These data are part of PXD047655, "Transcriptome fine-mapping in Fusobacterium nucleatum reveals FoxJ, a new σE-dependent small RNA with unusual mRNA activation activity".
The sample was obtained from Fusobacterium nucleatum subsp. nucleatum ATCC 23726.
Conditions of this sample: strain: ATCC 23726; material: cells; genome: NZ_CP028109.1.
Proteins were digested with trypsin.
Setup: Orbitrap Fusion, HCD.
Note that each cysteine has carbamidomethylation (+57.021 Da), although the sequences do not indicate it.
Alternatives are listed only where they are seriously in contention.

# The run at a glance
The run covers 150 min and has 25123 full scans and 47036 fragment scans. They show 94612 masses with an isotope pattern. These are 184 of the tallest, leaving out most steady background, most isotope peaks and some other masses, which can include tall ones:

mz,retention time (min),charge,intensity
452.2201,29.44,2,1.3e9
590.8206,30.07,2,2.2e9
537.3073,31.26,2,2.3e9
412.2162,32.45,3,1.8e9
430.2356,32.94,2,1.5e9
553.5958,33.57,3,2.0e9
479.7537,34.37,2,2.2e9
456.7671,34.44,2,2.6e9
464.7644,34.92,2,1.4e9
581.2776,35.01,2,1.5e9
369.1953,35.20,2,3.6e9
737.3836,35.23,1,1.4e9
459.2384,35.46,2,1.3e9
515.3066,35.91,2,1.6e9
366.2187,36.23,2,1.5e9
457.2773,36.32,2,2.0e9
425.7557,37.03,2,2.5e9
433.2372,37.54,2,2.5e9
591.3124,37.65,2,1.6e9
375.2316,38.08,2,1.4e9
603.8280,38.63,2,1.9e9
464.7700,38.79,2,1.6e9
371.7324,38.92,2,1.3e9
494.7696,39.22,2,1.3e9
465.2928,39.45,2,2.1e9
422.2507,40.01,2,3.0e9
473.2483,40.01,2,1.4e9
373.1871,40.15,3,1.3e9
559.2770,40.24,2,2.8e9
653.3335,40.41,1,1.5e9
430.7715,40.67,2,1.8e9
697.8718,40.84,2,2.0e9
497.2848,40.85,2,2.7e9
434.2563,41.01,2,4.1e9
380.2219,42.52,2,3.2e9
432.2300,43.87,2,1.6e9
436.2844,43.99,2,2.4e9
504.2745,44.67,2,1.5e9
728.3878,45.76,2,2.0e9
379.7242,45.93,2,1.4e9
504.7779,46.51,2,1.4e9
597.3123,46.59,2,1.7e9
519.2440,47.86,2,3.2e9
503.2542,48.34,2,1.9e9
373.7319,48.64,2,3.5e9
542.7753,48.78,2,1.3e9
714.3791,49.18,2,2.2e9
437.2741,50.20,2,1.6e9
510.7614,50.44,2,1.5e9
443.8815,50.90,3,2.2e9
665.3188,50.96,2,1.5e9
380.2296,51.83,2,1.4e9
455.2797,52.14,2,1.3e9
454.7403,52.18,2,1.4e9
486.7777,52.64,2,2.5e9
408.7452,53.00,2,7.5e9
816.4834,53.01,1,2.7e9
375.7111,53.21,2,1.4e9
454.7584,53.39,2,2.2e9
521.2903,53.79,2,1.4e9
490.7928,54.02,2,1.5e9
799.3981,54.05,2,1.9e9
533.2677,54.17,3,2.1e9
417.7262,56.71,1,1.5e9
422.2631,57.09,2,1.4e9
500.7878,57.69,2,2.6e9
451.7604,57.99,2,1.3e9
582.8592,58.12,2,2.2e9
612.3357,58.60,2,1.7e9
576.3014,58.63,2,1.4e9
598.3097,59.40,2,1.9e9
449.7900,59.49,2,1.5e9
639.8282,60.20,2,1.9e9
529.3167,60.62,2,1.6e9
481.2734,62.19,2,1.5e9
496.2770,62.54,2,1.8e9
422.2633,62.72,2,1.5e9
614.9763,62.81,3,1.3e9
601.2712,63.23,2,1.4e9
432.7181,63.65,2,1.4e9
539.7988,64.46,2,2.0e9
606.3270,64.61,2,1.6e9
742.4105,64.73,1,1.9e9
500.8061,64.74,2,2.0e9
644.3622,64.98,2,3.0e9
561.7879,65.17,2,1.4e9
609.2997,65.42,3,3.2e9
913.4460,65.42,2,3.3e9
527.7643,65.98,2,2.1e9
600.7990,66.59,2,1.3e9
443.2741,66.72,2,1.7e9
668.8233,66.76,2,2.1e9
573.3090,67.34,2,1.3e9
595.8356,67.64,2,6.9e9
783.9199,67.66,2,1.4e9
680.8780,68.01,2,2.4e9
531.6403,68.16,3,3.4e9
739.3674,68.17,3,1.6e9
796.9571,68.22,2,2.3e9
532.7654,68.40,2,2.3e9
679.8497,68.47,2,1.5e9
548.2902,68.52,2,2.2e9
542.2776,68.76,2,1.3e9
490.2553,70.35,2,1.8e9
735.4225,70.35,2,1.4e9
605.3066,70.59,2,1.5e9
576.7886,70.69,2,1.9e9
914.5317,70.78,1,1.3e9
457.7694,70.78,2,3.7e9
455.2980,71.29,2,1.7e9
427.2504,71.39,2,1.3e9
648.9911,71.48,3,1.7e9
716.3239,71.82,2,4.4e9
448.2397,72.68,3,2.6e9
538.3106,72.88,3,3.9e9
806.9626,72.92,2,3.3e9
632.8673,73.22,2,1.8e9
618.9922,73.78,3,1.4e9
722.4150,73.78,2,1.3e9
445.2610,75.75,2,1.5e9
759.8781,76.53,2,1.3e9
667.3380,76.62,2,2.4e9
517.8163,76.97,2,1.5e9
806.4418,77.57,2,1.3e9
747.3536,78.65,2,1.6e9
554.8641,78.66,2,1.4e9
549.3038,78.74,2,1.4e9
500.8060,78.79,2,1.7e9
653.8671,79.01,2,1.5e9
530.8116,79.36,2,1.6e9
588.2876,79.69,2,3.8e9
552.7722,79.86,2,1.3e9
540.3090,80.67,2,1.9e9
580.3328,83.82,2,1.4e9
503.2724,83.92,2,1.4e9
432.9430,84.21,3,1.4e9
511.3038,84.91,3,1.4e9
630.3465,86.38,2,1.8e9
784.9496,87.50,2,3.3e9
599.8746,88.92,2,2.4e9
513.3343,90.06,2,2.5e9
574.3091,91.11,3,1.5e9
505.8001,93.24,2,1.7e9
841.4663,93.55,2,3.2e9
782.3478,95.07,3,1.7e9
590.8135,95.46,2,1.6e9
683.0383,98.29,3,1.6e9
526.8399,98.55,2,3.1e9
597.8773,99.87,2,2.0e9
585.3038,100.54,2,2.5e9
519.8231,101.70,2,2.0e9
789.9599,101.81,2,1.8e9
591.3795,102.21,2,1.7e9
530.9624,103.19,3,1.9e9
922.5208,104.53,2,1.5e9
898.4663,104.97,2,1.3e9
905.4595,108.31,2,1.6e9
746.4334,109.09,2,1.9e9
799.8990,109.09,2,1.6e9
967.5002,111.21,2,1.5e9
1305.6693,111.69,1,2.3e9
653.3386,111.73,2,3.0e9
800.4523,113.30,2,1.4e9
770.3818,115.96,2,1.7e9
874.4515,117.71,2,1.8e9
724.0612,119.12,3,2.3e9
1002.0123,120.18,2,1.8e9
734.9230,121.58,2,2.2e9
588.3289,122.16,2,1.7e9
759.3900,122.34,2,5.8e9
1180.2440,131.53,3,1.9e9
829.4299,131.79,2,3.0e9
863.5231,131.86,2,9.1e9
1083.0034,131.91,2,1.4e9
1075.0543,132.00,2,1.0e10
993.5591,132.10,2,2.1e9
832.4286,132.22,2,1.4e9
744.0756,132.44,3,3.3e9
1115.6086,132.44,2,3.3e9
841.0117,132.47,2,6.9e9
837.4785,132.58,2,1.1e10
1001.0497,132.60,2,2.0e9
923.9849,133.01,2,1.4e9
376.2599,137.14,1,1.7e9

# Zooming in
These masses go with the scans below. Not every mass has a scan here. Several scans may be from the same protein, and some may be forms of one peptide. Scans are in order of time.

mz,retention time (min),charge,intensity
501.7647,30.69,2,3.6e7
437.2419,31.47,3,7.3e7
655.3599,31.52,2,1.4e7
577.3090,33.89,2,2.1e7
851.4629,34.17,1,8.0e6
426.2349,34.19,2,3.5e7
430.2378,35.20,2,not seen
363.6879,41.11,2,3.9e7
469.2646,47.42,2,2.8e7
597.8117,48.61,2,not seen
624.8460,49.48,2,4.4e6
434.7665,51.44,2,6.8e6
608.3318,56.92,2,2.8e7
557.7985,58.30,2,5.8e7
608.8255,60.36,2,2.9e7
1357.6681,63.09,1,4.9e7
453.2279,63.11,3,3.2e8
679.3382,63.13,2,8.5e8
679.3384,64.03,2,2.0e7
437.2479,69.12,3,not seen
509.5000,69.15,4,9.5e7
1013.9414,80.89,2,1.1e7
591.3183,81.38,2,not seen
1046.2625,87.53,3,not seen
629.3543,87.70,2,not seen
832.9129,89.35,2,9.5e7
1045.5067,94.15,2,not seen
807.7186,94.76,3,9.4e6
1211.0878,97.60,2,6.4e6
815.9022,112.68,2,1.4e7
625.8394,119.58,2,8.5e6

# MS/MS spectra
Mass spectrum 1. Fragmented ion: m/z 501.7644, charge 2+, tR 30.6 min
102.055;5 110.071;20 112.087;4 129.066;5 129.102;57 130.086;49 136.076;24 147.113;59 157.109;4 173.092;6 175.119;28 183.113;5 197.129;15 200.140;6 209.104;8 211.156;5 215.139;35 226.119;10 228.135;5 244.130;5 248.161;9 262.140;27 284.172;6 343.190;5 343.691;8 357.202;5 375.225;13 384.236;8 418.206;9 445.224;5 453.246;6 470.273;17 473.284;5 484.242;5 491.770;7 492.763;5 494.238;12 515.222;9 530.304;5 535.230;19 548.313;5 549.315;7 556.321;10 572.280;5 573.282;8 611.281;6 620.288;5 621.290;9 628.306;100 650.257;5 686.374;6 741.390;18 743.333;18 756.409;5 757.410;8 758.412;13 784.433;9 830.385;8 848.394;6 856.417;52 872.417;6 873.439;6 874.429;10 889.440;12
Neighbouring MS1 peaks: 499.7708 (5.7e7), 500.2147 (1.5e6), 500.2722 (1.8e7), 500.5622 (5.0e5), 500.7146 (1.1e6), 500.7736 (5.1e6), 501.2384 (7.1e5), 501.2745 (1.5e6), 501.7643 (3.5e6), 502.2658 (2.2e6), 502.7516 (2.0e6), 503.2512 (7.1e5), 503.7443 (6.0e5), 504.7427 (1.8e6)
Peak assignments:
628.306 → b5
147.113 → y1
129.102 → y1-H2O
856.417 → b7
130.086 → y1-NH3
262.140 → y2
741.390 → b6
375.225 → y3
889.440 → y7
515.222 → int. NRED
384.236 → b3
200.140 → a2
611.281 → b5-NH3
872.417 → y7-NH3
244.130 → y2-H2O
228.135 → b2
445.224 → y7 2+
102.055 → imm E
492.763 → parent-H2O 2+
112.087 → imm R-NH3
Possible peptides:
  INREDLDK (99%)
Looks chimeric with: RVVDMNDR [z=2] - y1 175.119, b4 470.273, y4 535.230, y5 650.257, b7 830.385, y7 848.394

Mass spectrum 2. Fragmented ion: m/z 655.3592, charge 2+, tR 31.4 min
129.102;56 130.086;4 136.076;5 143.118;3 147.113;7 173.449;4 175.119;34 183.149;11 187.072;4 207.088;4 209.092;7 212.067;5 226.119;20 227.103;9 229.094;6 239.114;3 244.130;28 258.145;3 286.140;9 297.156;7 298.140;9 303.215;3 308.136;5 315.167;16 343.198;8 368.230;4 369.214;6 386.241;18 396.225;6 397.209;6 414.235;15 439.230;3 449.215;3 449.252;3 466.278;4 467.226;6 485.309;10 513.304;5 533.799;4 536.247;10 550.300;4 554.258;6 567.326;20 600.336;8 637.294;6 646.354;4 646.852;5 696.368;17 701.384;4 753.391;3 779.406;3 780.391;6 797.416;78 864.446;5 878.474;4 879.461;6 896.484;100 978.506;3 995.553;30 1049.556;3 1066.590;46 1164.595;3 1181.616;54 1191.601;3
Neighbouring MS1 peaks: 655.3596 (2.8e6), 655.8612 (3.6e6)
Peak assignments:
896.484 → y7
797.416 → y6
1181.616 → y10
1066.590 → y9
175.119 → y1
995.553 → y8
244.130 → b2
226.119 → b2-H2O
567.326 → y4
386.241 → a4
696.368 → y5
315.167 → b3
414.235 → b4
485.309 → a5
286.140 → int. DAV
298.140 → b3-NH3
227.103 → b2-NH3
297.156 → b3-H2O
396.225 → b4-H2O
879.461 → y7-NH3
397.209 → b4-NH3
780.391 → y6-NH3
513.304 → b5
646.852 → parent-NH3 2+
136.076 → imm Y
466.278 → y3
646.354 → parent-H2O 2+
878.474 → y7-H2O
533.799 → y9 2+
550.300 → y4-NH3
187.072 → int. DA
303.215 → y2
779.406 → y6-H2O
1164.595 → y10-NH3
1049.556 → y9-NH3
449.252 → y3-NH3
Possible peptides:
  KDAVVTETYKR (99%)

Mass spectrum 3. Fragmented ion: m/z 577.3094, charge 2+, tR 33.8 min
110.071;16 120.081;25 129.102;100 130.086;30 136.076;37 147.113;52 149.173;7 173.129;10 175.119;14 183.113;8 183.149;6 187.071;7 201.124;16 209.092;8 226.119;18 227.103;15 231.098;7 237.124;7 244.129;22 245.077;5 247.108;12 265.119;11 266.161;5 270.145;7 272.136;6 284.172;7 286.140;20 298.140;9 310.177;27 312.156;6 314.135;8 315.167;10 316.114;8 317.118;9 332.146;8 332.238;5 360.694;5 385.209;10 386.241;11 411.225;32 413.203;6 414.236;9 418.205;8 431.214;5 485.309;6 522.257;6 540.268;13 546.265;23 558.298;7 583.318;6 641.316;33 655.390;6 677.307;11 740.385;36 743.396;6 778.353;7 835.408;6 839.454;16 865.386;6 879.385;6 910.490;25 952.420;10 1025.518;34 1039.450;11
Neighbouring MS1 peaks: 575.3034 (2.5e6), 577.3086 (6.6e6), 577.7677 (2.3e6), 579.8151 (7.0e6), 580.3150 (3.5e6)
Compared with scan 2, this peptide measures about 156.10 Da lighter. Recurring here: that scan's b2, b3 and b4. Moved by the same mass: scan 2's y2 to 147.113 (y1 here), y3 to 310.177 (y2 here), y4 to 411.225 (y3 here), y5 to 540.268 (y4 here), y6 to 641.316 (y5 here).
Peak assignments:
129.102 → y1-H2O
147.113 → y1
136.076 → imm Y
740.385 → y6
1025.518 → y9
641.316 → y5
411.225 → y3
130.086 → y1-NH3
310.177 → y2
910.490 → y8
244.129 → b2
286.140 → int. DAV
226.119 → b2-H2O
839.454 → y7
201.124 → int. VT
227.103 → b2-NH3
540.268 → y4
247.108 → int. TY-H2O
386.241 → a4
265.119 → int. TY
173.129 → int. VT-CO
315.167 → b3
385.209 → int. DAVV
298.140 → b3-NH3
414.236 → b4
332.146 → int. TET
314.135 → int. TET-H2O
183.113 → int. VT-H2O
231.098 → int. TE
237.124 → int. TY-CO
187.071 → int. DA
743.396 → b7
522.257 → y4-H2O
312.156 → y5-H2O 2+
431.214 → int. VTET
Possible peptides:
  KDAVVTETYK (99%)

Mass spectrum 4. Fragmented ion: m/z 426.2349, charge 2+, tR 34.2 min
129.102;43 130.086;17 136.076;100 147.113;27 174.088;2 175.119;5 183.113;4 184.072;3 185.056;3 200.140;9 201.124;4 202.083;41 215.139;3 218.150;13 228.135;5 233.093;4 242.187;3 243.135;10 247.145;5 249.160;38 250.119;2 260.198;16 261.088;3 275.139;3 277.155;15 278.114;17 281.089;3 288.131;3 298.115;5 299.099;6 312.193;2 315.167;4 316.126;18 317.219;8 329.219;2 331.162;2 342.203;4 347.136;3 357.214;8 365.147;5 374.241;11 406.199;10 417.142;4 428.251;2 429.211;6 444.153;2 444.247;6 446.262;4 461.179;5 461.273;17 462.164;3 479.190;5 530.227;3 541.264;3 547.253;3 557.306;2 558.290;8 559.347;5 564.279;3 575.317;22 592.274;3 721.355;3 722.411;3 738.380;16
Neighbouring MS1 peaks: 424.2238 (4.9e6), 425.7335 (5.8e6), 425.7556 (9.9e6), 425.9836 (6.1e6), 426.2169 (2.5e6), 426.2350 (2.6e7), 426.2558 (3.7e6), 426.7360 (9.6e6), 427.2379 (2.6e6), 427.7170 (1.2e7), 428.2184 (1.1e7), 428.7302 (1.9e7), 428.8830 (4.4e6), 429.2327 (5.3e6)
Peak assignments:
136.076 → imm Y
129.102 → y1-H2O
202.083 → int. NS
249.160 → a2
147.113 → y1
575.317 → y5
316.126 → int. NSN
278.114 → int. YN
461.273 → y4
130.086 → y1-NH3
260.198 → y2
738.380 → y6
277.155 → b2
374.241 → y3
200.140 → int. NL-CO
558.290 → y5-NH3
357.214 → y3-NH3
429.211 → int. NSNL
444.247 → y4-NH3
228.135 → int. NL
479.190 → int. YNSN
365.147 → int. YNS
298.115 → int. NSN-H2O
315.167 → int. SNL
592.274 → b5
347.136 → int. YNS-H2O
242.187 → y2-H2O
564.279 → a5
721.355 → y6-NH3
184.072 → int. NS-H2O
174.088 → int. NS-CO
250.119 → int. YN-CO
557.306 → y5-H2O
Possible peptides:
  IYNSNLK (99%)
Looks chimeric with: KYLEVAK [z=2] - y2 218.150, y3 317.219, y4 446.262, y5 559.347, y6 722.411

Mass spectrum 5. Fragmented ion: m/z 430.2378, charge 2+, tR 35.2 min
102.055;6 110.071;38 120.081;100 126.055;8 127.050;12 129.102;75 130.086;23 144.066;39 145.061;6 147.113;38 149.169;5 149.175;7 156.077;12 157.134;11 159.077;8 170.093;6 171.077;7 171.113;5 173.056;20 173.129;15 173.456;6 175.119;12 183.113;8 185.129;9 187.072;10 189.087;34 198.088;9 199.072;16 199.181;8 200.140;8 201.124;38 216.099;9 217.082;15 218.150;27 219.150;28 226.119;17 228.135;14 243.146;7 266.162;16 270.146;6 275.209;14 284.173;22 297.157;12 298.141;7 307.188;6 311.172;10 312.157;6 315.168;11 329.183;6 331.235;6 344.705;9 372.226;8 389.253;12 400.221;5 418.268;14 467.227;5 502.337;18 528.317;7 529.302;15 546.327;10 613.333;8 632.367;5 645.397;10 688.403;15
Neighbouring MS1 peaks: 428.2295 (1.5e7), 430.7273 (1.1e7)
Peak assignments:
120.081 → imm F
129.102 → y1-H2O
110.071 → imm H
147.113 → y1
219.150 → a2
130.086 → y1-NH3
284.173 → y2
266.162 → y2-H2O
613.333 → y5
467.227 → int. DTIH
Possible peptides:
  FVDTIHK (85%)
  another sequence or form (15%)

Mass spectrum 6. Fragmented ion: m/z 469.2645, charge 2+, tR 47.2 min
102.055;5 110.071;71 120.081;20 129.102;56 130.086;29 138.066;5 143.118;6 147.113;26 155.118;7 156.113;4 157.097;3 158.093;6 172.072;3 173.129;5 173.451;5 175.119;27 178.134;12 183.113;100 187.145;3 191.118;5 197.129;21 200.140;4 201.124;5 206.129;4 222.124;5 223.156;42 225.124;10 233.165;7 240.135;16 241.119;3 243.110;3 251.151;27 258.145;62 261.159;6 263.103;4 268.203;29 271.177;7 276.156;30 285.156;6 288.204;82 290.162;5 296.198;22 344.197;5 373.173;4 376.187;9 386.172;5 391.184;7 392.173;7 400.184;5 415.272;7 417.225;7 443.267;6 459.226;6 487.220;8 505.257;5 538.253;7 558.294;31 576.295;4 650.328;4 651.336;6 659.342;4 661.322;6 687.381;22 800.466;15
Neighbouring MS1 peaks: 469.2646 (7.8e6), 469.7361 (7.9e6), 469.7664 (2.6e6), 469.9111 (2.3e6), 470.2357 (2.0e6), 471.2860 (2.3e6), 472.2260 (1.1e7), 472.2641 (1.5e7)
Peak assignments:
288.204 → y2
110.071 → imm H
223.156 → a2
175.119 → y1
251.151 → b2
687.381 → y6
800.466 → y7
271.177 → y2-NH3
285.156 → int. LGN
158.093 → y1-NH3
290.162 → b3-H2O
344.197 → y6 2+
400.184 → int. GNID
650.328 → b6
Possible peptides:
  HLGNIDIR (99%)

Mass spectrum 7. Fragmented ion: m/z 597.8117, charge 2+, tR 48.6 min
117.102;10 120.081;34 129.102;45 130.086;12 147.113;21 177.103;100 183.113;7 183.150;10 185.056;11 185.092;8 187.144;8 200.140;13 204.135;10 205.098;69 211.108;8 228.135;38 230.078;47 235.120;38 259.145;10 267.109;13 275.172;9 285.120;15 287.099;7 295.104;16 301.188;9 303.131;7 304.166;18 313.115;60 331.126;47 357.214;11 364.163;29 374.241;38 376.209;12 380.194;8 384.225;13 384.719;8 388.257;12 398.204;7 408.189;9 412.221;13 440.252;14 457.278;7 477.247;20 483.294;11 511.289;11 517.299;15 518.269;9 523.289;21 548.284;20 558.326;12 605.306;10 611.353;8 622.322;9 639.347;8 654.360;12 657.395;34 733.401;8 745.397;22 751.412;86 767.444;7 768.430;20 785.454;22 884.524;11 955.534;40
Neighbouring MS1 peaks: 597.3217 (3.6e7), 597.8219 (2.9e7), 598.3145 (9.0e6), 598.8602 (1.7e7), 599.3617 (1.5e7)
Peak assignments: -
Possible peptides: no reliable match

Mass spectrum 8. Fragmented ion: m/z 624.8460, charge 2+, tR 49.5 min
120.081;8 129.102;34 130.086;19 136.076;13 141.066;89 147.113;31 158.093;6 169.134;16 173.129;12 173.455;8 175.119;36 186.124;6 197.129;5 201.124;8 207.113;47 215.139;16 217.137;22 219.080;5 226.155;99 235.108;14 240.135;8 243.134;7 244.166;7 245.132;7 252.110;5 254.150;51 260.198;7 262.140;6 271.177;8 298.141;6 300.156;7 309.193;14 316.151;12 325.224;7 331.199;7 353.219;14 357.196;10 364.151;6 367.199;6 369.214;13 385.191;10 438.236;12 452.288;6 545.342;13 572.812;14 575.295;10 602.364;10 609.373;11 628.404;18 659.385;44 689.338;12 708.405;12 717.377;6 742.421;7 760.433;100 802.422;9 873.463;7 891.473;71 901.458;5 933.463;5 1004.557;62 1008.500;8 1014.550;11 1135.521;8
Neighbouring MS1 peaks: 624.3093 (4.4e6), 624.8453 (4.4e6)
Peak assignments:
207.113 → a2
129.102 → y1-H2O
147.113 → y1
130.086 → y1-NH3
628.404 → y6
572.812 → y10-NH3 2+
235.108 → b2
120.081 → imm F
260.198 → y2
364.151 → b3
Possible peptides:
  SFEEKPTVAIK (90%)
Looks chimeric with: ISDMLNHAGYK [z=2] - b2 201.124, b3 316.151, y3 367.199, y4 438.236, y5 575.295, y6 689.338, y7 802.422, y8 933.463, y10 1135.521

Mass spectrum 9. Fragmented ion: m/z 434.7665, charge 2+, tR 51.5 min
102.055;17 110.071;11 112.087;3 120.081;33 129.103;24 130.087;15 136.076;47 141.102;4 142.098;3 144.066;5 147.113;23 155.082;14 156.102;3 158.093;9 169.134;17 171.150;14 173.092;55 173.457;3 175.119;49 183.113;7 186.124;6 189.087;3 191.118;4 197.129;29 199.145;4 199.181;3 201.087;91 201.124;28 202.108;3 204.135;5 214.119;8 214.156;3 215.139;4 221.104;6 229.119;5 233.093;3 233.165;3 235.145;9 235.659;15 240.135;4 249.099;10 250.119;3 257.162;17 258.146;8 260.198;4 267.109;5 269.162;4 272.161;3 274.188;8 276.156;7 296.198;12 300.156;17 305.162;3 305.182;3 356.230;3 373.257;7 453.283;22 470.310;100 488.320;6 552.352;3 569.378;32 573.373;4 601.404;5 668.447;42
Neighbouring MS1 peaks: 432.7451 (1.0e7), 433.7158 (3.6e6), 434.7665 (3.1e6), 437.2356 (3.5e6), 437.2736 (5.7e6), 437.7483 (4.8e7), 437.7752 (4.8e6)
Peak assignments:
470.310 → y4
201.087 → b2
173.092 → a2
175.119 → y1
668.447 → y6
569.378 → y5
197.129 → int. VP
201.124 → int. EV-CO
453.283 → y4-NH3
102.055 → imm E
300.156 → b3
169.134 → int. VP-CO
257.162 → y2-NH3
235.659 → y4 2+
171.150 → int. VV-CO
296.198 → int. VVP
158.093 → y1-NH3
274.188 → y2
373.257 → y3
229.119 → int. EV
199.145 → int. VV
272.161 → a3
112.087 → imm R-NH3
356.230 → y3-NH3
552.352 → y5-NH3
Possible peptides:
  AEVVPVVR (99%)

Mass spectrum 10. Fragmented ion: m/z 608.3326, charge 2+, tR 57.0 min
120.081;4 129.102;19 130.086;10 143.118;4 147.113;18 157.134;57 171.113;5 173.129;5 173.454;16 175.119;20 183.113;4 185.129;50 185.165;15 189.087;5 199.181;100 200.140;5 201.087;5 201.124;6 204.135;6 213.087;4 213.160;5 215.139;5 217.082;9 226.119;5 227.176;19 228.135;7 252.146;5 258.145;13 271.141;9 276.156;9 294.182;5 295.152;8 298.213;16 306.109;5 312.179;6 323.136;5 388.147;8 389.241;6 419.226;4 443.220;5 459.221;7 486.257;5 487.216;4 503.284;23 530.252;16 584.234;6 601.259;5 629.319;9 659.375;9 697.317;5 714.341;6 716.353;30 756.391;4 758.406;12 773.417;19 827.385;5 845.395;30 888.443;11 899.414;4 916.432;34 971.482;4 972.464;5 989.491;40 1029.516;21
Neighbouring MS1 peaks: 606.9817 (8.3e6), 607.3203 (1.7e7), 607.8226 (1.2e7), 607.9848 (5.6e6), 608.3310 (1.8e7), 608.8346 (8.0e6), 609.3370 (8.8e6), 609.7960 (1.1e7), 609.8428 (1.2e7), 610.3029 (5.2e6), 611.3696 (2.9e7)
Peak assignments:
199.181 → a2
989.491 → y9
503.284 → y4
227.176 → b2
129.102 → y1-H2O
773.417 → y7
147.113 → y1
258.145 → y2-H2O
888.443 → y8
130.086 → y1-NH3
659.375 → y6
271.141 → int. NGV
276.156 → y2
388.147 → int. TDNG
389.241 → y3
972.464 → y9-NH3
486.257 → y4-NH3
756.391 → y7-NH3
971.482 → y9-H2O
Possible peptides:
  LITDNGVNIEK (99%)
Looks chimeric with: AILAESVSMHR [z=2] - y1 175.119, b2 185.129, b3 298.213, y2 312.179, y3 443.220, y4 530.252, y5 629.319, y6 716.353, y7 845.395, y8 916.432, y9 1029.516

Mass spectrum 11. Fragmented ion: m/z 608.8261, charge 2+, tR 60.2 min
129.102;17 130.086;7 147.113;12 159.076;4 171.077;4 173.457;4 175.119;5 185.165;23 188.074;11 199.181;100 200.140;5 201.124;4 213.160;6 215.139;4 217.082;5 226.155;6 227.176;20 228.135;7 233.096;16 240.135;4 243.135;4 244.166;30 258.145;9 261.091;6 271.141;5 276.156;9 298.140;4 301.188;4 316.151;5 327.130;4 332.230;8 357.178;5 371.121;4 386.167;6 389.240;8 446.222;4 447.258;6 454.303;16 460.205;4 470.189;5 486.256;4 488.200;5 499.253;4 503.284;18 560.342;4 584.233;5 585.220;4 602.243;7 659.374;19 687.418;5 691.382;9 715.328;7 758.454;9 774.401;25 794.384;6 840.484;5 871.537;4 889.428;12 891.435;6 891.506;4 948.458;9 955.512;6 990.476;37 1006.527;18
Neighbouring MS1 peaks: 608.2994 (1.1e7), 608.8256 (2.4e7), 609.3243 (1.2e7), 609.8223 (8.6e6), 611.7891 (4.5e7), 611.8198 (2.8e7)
Compared with scan 10, this peptide measures about 0.99 Da heavier. The peaks in common include that scan's b2, y1, y2, y3, y4 and y6. Moved by the same mass: scan 10's y7 to 774.401, y8 to 889.428, y9 to 990.476.
Peak assignments:
199.181 → a2
990.476 → y9
774.401 → y7
227.176 → b2
659.374 → y6
503.284 → y4
129.102 → y1-H2O
889.428 → y8
147.113 → y1
258.145 → y2-H2O
276.156 → y2
389.240 → y3
228.135 → int. NI
130.086 → y1-NH3
386.167 → int. N(deam)GVN
200.140 → int. NI-CO
217.082 → int. TD
271.141 → int. GVN
357.178 → int. NIE
215.139 → int. IT
486.256 → y4-NH3
243.135 → int. IE
Possible peptides:
  LITDN(deam)GVNIEK (99%)

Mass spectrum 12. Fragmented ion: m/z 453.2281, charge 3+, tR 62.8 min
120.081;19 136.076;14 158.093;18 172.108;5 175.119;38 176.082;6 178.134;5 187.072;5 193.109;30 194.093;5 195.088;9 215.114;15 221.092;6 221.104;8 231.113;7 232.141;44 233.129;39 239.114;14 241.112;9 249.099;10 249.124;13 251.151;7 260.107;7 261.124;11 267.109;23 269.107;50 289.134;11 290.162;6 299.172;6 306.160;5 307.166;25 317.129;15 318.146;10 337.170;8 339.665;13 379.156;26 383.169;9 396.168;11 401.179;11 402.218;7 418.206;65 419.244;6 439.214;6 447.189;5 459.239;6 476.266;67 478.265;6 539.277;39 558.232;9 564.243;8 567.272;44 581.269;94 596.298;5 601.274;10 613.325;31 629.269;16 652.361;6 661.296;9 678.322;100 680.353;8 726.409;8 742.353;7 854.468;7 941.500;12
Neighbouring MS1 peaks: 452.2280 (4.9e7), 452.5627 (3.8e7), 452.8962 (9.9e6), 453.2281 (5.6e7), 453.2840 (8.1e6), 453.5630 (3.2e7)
Peak assignments:
678.322 → y6
581.269 → y5
418.206 → y4
269.107 → b2
232.141 → y2
567.272 → b5
233.129 → int. PY-CO
539.277 → a5
175.119 → y1
379.156 → b3-H2O
158.093 → y1-NH3
215.114 → y2-NH3
317.129 → int. MQG
136.076 → imm Y
339.665 → y6 2+
261.124 → int. PY
401.179 → y4-NH3
318.146 → int. PYG
661.296 → y6-NH3
241.112 → a2
680.353 → b6
564.243 → y5-NH3
260.107 → int. MQ
221.092 → int. YG
652.361 → a6
299.172 → int. QGL
447.189 → int. PYGE
187.072 → int. GE
Possible peptides:
  HMQGLLPYGEGR (99%)
Looks chimeric with: HEFSGALHGLMR [z=3] - b2 267.109, y2 306.160, y3 419.244, y4 476.266, b5 558.232, y5 613.325, b6 629.269, y6 726.409, b7 742.353, y8 854.468, y9 941.500

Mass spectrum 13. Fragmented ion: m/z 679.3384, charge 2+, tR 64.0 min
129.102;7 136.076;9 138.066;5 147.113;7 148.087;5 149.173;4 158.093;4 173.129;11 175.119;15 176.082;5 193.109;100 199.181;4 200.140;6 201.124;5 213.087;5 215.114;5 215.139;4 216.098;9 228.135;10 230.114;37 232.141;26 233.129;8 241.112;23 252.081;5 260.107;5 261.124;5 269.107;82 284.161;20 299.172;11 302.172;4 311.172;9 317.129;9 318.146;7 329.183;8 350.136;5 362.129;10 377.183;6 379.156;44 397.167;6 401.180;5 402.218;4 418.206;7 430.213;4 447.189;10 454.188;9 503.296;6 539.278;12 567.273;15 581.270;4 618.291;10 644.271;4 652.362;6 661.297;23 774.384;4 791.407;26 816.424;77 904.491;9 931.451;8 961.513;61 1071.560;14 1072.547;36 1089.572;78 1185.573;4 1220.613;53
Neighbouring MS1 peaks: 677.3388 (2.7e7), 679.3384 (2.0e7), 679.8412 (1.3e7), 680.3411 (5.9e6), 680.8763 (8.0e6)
Same neutral mass as scan 12, in a different charge state. Shared peaks include scan 12's b2, b5, y1, y2, y4 and y5.
Peak assignments:
269.107 → b2
1089.572 → y10
961.513 → y9
1220.613 → y11
379.156 → b3-H2O
1072.547 → y10-NH3
232.141 → y2
791.407 → y7
241.112 → a2
661.297 → y6-NH3
567.273 → b5
175.119 → y1
1071.560 → y10-H2O
539.278 → a5
299.172 → int. QGL
447.189 → int. PYGE
317.129 → int. MQG
904.491 → y8
454.188 → b4
136.076 → imm Y
233.129 → int. PY-CO
418.206 → y4
318.146 → int. PYG
397.167 → b3
401.180 → y4-NH3
350.136 → int. YGE
261.124 → int. PY
260.107 → int. MQ
215.114 → y2-NH3
581.270 → y5
774.384 → y7-NH3
158.093 → y1-NH3
430.213 → int. MQGL
Possible peptides:
  HMQGLLPYGEGR (99%)

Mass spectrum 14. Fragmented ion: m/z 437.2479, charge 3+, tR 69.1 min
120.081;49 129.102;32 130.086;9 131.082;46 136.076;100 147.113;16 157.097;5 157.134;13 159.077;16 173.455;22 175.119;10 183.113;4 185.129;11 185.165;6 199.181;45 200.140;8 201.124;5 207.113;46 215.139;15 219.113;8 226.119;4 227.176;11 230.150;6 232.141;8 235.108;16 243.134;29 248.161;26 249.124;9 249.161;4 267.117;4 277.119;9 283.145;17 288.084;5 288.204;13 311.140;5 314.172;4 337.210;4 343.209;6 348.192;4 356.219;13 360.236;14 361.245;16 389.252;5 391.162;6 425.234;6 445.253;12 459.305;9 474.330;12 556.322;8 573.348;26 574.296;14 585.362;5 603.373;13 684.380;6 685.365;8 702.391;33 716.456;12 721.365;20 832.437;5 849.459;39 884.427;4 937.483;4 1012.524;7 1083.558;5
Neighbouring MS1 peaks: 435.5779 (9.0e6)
Peak assignments:
136.076 → imm Y
120.081 → imm F
207.113 → int. AY-CO
199.181 → a2
849.459 → y7
702.391 → y6
129.102 → y1-H2O
573.348 → y5
283.145 → int. YF-CO
147.113 → y1
235.108 → int. AY
360.236 → y3
157.134 → int. IA-CO
185.129 → int. IA
227.176 → b2
459.305 → y4
249.124 → int. FE-CO
277.119 → int. FE
130.086 → y1-NH3
685.365 → y6-NH3
556.322 → y5-NH3
1012.524 → y8
343.209 → y3-NH3
391.162 → int. FEN
425.234 → y7 2+
684.380 → y6-H2O
157.097 → int. VG
832.437 → y7-NH3
1083.558 → y9
311.140 → int. YF
348.192 → int. IAY
Possible peptides:
  IIAYFENVGRK (99%)

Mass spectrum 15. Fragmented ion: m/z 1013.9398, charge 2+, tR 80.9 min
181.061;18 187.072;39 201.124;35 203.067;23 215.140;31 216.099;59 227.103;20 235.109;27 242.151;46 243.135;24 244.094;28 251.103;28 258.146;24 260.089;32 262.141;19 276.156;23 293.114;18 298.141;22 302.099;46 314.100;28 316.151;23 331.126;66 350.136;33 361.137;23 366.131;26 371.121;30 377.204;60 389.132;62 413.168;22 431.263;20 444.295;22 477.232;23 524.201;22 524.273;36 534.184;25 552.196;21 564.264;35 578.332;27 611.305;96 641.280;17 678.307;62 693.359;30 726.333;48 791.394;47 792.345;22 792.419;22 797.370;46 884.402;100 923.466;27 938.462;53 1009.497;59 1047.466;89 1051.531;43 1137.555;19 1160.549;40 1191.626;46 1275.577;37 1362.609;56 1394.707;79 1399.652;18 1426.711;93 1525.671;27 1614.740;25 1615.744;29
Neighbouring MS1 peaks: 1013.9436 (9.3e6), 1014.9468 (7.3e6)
Peak assignments:
884.402 → y8
611.305 → y5
1047.466 → y9
389.132 → int. SDGE
377.204 → y3
1362.609 → y12
726.333 → y6
302.099 → int. DGE
797.370 → y7
1160.549 → y10
1275.577 → y11
524.273 → y4
201.124 → b2
350.136 → int. GEY
260.089 → int. SDG
1525.671 → y13
366.131 → int. YSD
258.146 → y2-H2O
361.137 → int. SADS
316.151 → b3
276.156 → y2
298.141 → b3-H2O
Possible peptides:
  ISDGEYSDLYSADSFTEK (99%)

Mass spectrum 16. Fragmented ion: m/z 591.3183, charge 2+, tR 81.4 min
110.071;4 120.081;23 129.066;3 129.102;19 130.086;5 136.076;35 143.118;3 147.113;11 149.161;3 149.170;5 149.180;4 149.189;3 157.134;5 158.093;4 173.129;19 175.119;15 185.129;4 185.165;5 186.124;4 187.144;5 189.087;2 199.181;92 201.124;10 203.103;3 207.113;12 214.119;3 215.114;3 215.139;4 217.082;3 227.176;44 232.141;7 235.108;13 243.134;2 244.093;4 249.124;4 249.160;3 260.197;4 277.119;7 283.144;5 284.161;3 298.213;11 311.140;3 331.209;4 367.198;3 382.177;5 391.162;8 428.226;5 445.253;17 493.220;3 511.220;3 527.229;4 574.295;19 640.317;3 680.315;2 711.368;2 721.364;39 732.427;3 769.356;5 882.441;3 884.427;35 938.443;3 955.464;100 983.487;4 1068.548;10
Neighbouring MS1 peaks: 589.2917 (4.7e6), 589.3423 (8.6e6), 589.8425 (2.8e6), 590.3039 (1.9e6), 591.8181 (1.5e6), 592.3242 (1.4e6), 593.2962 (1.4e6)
Against scan 14, this peptide measures about 128.10 Da lighter. Recurring here: that scan's b2. Shifted by that mass: scan 14's y3 to 232.141 (y2 here), y4 to 331.209 (y3 here), y5 to 445.253 (y4 here), y6 to 574.295 (y5 here), y7 to 721.364 (y6 here).
Peak assignments:
955.464 → y8
199.181 → a2
227.176 → b2
721.364 → y6
136.076 → imm Y
884.427 → y7
120.081 → imm F
574.295 → y5
445.253 → y4
175.119 → y1
235.108 → int. AY
207.113 → int. AY-CO
298.213 → b3
1068.548 → y9
391.162 → int. FEN
277.119 → int. FE
232.141 → y2
428.226 → y4-NH3
283.144 → int. YF-CO
382.177 → int. AYF
157.134 → int. IA-CO
185.129 → int. IA
249.124 → int. FE-CO
331.209 → y3
158.093 → y1-NH3
244.093 → int. EN
186.124 → int. NV-CO
215.114 → y2-NH3
311.140 → int. YF
214.119 → int. NV
938.443 → y8-NH3
511.220 → int. AYFE
Possible peptides:
  IIAYFENVGR (99%)

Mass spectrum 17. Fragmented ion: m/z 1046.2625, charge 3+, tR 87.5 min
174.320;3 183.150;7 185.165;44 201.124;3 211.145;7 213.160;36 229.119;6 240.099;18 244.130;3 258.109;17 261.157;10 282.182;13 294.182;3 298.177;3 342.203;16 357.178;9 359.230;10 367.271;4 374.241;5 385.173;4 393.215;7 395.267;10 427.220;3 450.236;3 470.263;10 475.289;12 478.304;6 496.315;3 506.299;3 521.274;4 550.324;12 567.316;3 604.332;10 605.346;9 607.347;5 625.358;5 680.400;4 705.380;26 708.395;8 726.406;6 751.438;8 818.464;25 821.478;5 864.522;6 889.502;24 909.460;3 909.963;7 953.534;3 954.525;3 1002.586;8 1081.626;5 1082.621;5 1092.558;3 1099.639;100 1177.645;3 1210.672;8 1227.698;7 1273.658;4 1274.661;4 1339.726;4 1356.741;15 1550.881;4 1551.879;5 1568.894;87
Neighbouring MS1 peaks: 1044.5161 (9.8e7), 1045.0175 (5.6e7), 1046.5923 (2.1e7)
Peak assignments: -
Possible peptides: unidentified

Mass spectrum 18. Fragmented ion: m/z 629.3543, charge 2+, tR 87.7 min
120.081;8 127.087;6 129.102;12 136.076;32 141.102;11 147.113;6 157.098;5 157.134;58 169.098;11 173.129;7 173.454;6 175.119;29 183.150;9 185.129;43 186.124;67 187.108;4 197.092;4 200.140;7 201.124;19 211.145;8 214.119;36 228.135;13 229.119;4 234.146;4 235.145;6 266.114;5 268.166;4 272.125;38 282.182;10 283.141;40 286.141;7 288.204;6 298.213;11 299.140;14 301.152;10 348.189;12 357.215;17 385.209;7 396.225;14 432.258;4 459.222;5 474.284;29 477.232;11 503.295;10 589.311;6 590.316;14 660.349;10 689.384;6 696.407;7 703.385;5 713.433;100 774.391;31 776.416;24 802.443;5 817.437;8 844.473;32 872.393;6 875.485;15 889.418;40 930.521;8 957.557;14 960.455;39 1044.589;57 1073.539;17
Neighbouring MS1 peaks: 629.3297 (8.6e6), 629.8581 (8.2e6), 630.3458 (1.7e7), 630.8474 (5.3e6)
Peak assignments:
713.433 → y7
186.124 → a2
157.134 → int. IA-CO
1044.589 → y10
185.129 → int. IA
283.141 → b3-H2O
214.119 → b2
844.473 → y8
175.119 → y1
201.124 → int. SL
957.557 → y9
396.225 → b4-H2O
169.098 → int. VS-H2O
503.295 → y5
301.152 → b3
282.182 → int. PIA
183.150 → int. PI-CO
211.145 → int. PI
696.407 → y7-NH3
173.129 → int. SL-CO
288.204 → y2
432.258 → y4
187.108 → int. VS
197.092 → b2-NH3
Possible peptides:
  NVSLMPIAGSIR (99%)
Looks chimeric with: VGDIVSVIENSK [z=2] - y1 147.113, b2 157.098, y2 234.146, b3 272.125, y3 348.189, b4 385.209, y4 477.232, y5 590.316, y6 689.384, y7 776.416, y8 875.485

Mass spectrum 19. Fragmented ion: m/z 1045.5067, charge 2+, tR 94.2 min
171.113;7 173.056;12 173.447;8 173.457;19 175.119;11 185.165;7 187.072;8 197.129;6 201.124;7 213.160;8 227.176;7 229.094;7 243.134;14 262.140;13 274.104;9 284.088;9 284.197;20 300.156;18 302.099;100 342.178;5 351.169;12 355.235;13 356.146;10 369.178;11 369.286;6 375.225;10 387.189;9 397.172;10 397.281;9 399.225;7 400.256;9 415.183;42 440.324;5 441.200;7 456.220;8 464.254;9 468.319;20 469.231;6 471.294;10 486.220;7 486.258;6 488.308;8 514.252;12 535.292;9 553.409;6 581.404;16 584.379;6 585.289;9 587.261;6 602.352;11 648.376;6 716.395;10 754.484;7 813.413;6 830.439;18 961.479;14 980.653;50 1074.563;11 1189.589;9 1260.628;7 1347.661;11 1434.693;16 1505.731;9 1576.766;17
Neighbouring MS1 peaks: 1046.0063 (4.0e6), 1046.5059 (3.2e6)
Peak assignments:
302.099 → b3
415.183 → b4
284.197 → int. LVA
830.439 → y7
300.156 → int. GEL
1576.766 → y15
1434.693 → y13
961.479 → y8
243.134 → int. EL
262.140 → y2
355.235 → int. LVAA
173.056 → b2
514.252 → b5
1074.563 → y9
1347.661 → y12
602.352 → y5
375.225 → y3
716.395 → y6
397.172 → b4-H2O
274.104 → a3
1189.589 → y10
387.189 → a4
585.289 → b6
1505.731 → y14
284.088 → b3-H2O
488.308 → y4
187.072 → int. GE
456.220 → int. NNNL
213.160 → int. LV
185.165 → int. LV-CO
399.225 → int. GELV
1260.628 → y11
227.176 → int. LI
229.094 → int. NN
171.113 → int. VA
486.258 → a5
813.413 → y7-NH3
342.178 → int. NNL
Possible peptides:
  DGELVAASSADLMNNNLIDK (99%)

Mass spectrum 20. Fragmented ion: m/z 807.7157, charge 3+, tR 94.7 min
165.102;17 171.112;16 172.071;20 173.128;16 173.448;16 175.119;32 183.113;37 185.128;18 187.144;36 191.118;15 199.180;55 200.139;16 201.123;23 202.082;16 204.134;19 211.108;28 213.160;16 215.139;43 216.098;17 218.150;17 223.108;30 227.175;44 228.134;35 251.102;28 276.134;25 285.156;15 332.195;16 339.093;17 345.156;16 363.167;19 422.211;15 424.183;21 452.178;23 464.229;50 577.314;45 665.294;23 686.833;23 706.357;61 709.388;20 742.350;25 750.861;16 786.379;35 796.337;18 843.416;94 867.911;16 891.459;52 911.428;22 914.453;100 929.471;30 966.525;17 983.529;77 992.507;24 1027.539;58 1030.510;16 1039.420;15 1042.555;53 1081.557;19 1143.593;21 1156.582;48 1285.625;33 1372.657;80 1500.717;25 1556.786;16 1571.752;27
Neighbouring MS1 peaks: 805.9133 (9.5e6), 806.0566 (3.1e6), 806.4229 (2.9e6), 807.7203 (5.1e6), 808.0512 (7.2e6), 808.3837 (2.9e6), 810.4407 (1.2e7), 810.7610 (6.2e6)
Peak assignments:
914.453 → y8
843.416 → y7
1372.657 → y12
706.357 → y6
1027.539 → y9
464.229 → y4
1156.582 → y10
577.314 → y5
183.113 → int. SL-H2O
228.134 → b2
786.379 → y14 2+
1285.625 → y11
175.119 → y1
223.108 → int. SY-CO
211.108 → b2-NH3
251.102 → int. SY
1571.752 → y14
1500.717 → y13
742.350 → y13-NH3 2+
686.833 → y12 2+
201.123 → int. SL
911.428 → y16 2+
172.071 → int. NG
363.167 → int. YAQ
185.128 → int. LA
216.098 → int. QS
173.128 → int. SL-CO
867.911 → y15 2+
750.861 → y13 2+
200.139 → a2
285.156 → b3
422.211 → y7 2+
Possible peptides:
  LNGDSLSYAQSEELAHEISMAR (50%)
  INGDSLSYAQSEELAHELSMAR (50%)
The I/L forms fit the peaks equally well.

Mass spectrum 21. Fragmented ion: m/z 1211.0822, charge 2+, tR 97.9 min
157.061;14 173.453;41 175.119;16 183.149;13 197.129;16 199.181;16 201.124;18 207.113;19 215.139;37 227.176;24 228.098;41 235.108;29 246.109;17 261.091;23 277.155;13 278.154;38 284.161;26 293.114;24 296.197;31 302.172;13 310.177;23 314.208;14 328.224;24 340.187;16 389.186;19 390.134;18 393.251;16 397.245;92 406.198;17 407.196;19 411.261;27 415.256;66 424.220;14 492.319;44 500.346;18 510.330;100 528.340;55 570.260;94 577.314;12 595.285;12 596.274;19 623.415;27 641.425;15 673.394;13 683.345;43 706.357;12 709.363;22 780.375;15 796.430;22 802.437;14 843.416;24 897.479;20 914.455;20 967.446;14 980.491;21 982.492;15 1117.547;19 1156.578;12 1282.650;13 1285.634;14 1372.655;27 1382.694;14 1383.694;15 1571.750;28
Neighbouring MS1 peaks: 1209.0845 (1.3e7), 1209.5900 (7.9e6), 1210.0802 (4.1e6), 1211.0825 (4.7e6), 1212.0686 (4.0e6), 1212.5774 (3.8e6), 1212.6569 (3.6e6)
Peak assignments:
1571.750 → y14
1372.655 → y12
843.416 → y7
914.455 → y8
175.119 → y1
1285.634 → y11
577.314 → y5
706.357 → y6
1156.578 → y10
Possible peptides:
  LNGDSLSYAQSEELAHEISMAR (45%)
  INGDSLSYAQSEELAHELSMAR (45%)
The I/L forms fit the peaks equally well.

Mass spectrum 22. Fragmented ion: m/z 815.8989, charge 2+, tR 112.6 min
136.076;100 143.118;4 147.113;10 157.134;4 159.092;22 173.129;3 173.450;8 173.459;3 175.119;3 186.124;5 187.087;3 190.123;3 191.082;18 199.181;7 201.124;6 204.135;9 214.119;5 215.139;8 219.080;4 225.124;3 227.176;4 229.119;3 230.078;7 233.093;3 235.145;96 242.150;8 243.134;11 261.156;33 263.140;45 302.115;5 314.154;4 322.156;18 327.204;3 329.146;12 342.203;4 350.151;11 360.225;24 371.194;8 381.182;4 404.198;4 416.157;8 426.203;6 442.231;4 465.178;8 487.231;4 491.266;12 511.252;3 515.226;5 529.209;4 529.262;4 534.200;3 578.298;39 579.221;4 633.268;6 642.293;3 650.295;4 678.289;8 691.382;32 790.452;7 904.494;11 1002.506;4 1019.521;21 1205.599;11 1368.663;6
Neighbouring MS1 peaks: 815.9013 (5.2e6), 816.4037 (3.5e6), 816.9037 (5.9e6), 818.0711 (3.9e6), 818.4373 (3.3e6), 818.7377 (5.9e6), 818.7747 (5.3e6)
Peak assignments:
136.076 → imm Y
235.145 → a2
263.140 → b2
578.298 → y6
261.156 → y3
691.382 → y7
360.225 → y4
159.092 → imm W
1019.521 → y10
322.156 → int. YW-CO
329.146 → int. DNV
491.266 → y5
350.151 → int. YW
1205.599 → y11
904.494 → y9
147.113 → y1
204.135 → y2
465.178 → int. YWD
416.157 → int. WDN
230.078 → int. DN
790.452 → y8
426.203 → b3
201.124 → int. IS
1368.663 → y12
302.115 → int. WD
515.226 → int. WDNV
214.119 → int. NV
186.124 → y2-H2O
442.231 → int. DNVI
219.080 → int. SM
579.221 → int. YWDN
173.129 → int. IS-CO
327.204 → int. NVI
Possible peptides:
  YVYWDNVISMVGGK (99%)

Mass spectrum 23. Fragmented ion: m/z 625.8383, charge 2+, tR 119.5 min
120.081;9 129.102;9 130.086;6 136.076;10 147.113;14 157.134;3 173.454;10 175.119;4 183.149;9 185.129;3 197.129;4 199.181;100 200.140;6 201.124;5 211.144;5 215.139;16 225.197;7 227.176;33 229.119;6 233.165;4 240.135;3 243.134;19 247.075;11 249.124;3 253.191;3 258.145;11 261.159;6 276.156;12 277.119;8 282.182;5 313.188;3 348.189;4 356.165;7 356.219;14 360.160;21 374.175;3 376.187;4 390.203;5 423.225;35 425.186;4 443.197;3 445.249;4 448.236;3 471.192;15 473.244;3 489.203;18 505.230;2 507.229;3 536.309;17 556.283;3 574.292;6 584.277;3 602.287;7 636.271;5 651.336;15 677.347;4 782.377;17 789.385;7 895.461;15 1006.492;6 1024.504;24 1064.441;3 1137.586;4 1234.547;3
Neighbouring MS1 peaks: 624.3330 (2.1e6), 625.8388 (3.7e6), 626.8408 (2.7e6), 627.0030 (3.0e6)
Peak assignments:
199.181 → a2
423.225 → y3
227.176 → b2
1024.504 → y8
360.160 → int. LMD
243.134 → int. IE
489.203 → int. ELMD
782.377 → y6
536.309 → y4
215.139 → int. IE-CO
895.461 → y7
651.336 → y5
147.113 → y1
356.219 → b3
276.156 → y2
258.145 → y2-H2O
247.075 → int. MD
120.081 → imm F
129.102 → y1-H2O
277.119 → int. FE
356.165 → int. ELM-H2O
1006.492 → y8-H2O
261.159 → int. IF
130.086 → y1-NH3
229.119 → int. DI
201.124 → int. DI-CO
390.203 → int. IFE
233.165 → int. IF-CO
1137.586 → y9
376.187 → int. DIF
249.124 → int. FE-CO
507.229 → int. MDIF
473.244 → int. LMDI
448.236 → y7 2+
374.175 → int. ELM
505.230 → int. DIFE
Possible peptides:
  IIELMDIFEK (99%)

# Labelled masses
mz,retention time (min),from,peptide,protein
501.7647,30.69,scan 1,INREDLDK,sppA
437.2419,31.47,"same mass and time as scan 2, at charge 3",KDAVVTETYKR,rpmI
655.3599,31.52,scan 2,KDAVVTETYKR,rpmI
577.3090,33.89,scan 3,KDAVVTETYK,rpmI
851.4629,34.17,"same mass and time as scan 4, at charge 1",IYNSNLK,sppA
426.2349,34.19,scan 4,IYNSNLK,sppA
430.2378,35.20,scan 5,FVDTIHK,"ABC transporter, substrate-binding protein (D5REQ1)"
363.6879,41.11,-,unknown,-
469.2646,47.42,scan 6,HLGNIDIR,"ABC transporter, substrate-binding protein (D5REQ1)"
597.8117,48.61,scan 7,unknown,-
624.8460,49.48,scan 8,SFEEKPTVAIK,sppA
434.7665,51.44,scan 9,AEVVPVVR,"ABC transporter, substrate-binding protein (D5REQ1)"
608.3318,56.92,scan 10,LITDNGVNIEK,sppA
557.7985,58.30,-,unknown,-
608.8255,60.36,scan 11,LITDN(deam)GVNIEK,sppA
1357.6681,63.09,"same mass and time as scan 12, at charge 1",HMQGLLPYGEGR,rpmI
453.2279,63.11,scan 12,HMQGLLPYGEGR,rpmI
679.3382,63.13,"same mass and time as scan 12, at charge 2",HMQGLLPYGEGR,rpmI
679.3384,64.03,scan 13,HMQGLLPYGEGR,rpmI
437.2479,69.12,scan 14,IIAYFENVGRK,sppA
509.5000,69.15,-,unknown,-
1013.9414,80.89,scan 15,ISDGEYSDLYSADSFTEK,sppA
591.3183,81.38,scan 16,IIAYFENVGR,sppA
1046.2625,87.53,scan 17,unknown,-
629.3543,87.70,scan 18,NVSLMPIAGSIR,"ABC transporter, substrate-binding protein (D5REQ1)"
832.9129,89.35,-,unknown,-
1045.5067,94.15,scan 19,DGELVAASSADLMNNNLIDK,sppA
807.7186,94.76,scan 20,LNGDSLSYAQSEELAHEISMAR (I or L uncertain),sppA
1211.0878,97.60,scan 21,LNGDSLSYAQSEELAHEISMAR (I or L uncertain),sppA
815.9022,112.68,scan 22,YVYWDNVISMVGGK,sppA
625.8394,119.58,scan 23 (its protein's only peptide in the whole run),IIELMDIFEK,Type I restriction enzyme R protein N-terminal domain-containing protein (D5RAH6) (rests on one peptide)

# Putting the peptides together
- Scans 1, 4, 8, 10, 11, 14, 15, 16, 19, 20, 21 and 22: 10 peptides of Signal peptide peptidase SppA, 67K type (sppA, D5REW1). These scans cover residues 53-63, 116-137, 143-153, 246-253, 257-290, 435-463 and 468-474 of its 589 residues.
- Scans 2, 3, 12 and 13: 3 peptides of Large ribosomal subunit protein bL35 (rpmI, Q8RGH1). These scans cover residues 46-68 of its 68 residues.
- Scans 5, 6, 9 and 18: 4 peptides of ABC transporter, substrate-binding protein (HMPREF0397_1686, D5REQ1). These scans cover residues 44-51, 108-119, 181-188 and 249-255 of its 302 residues.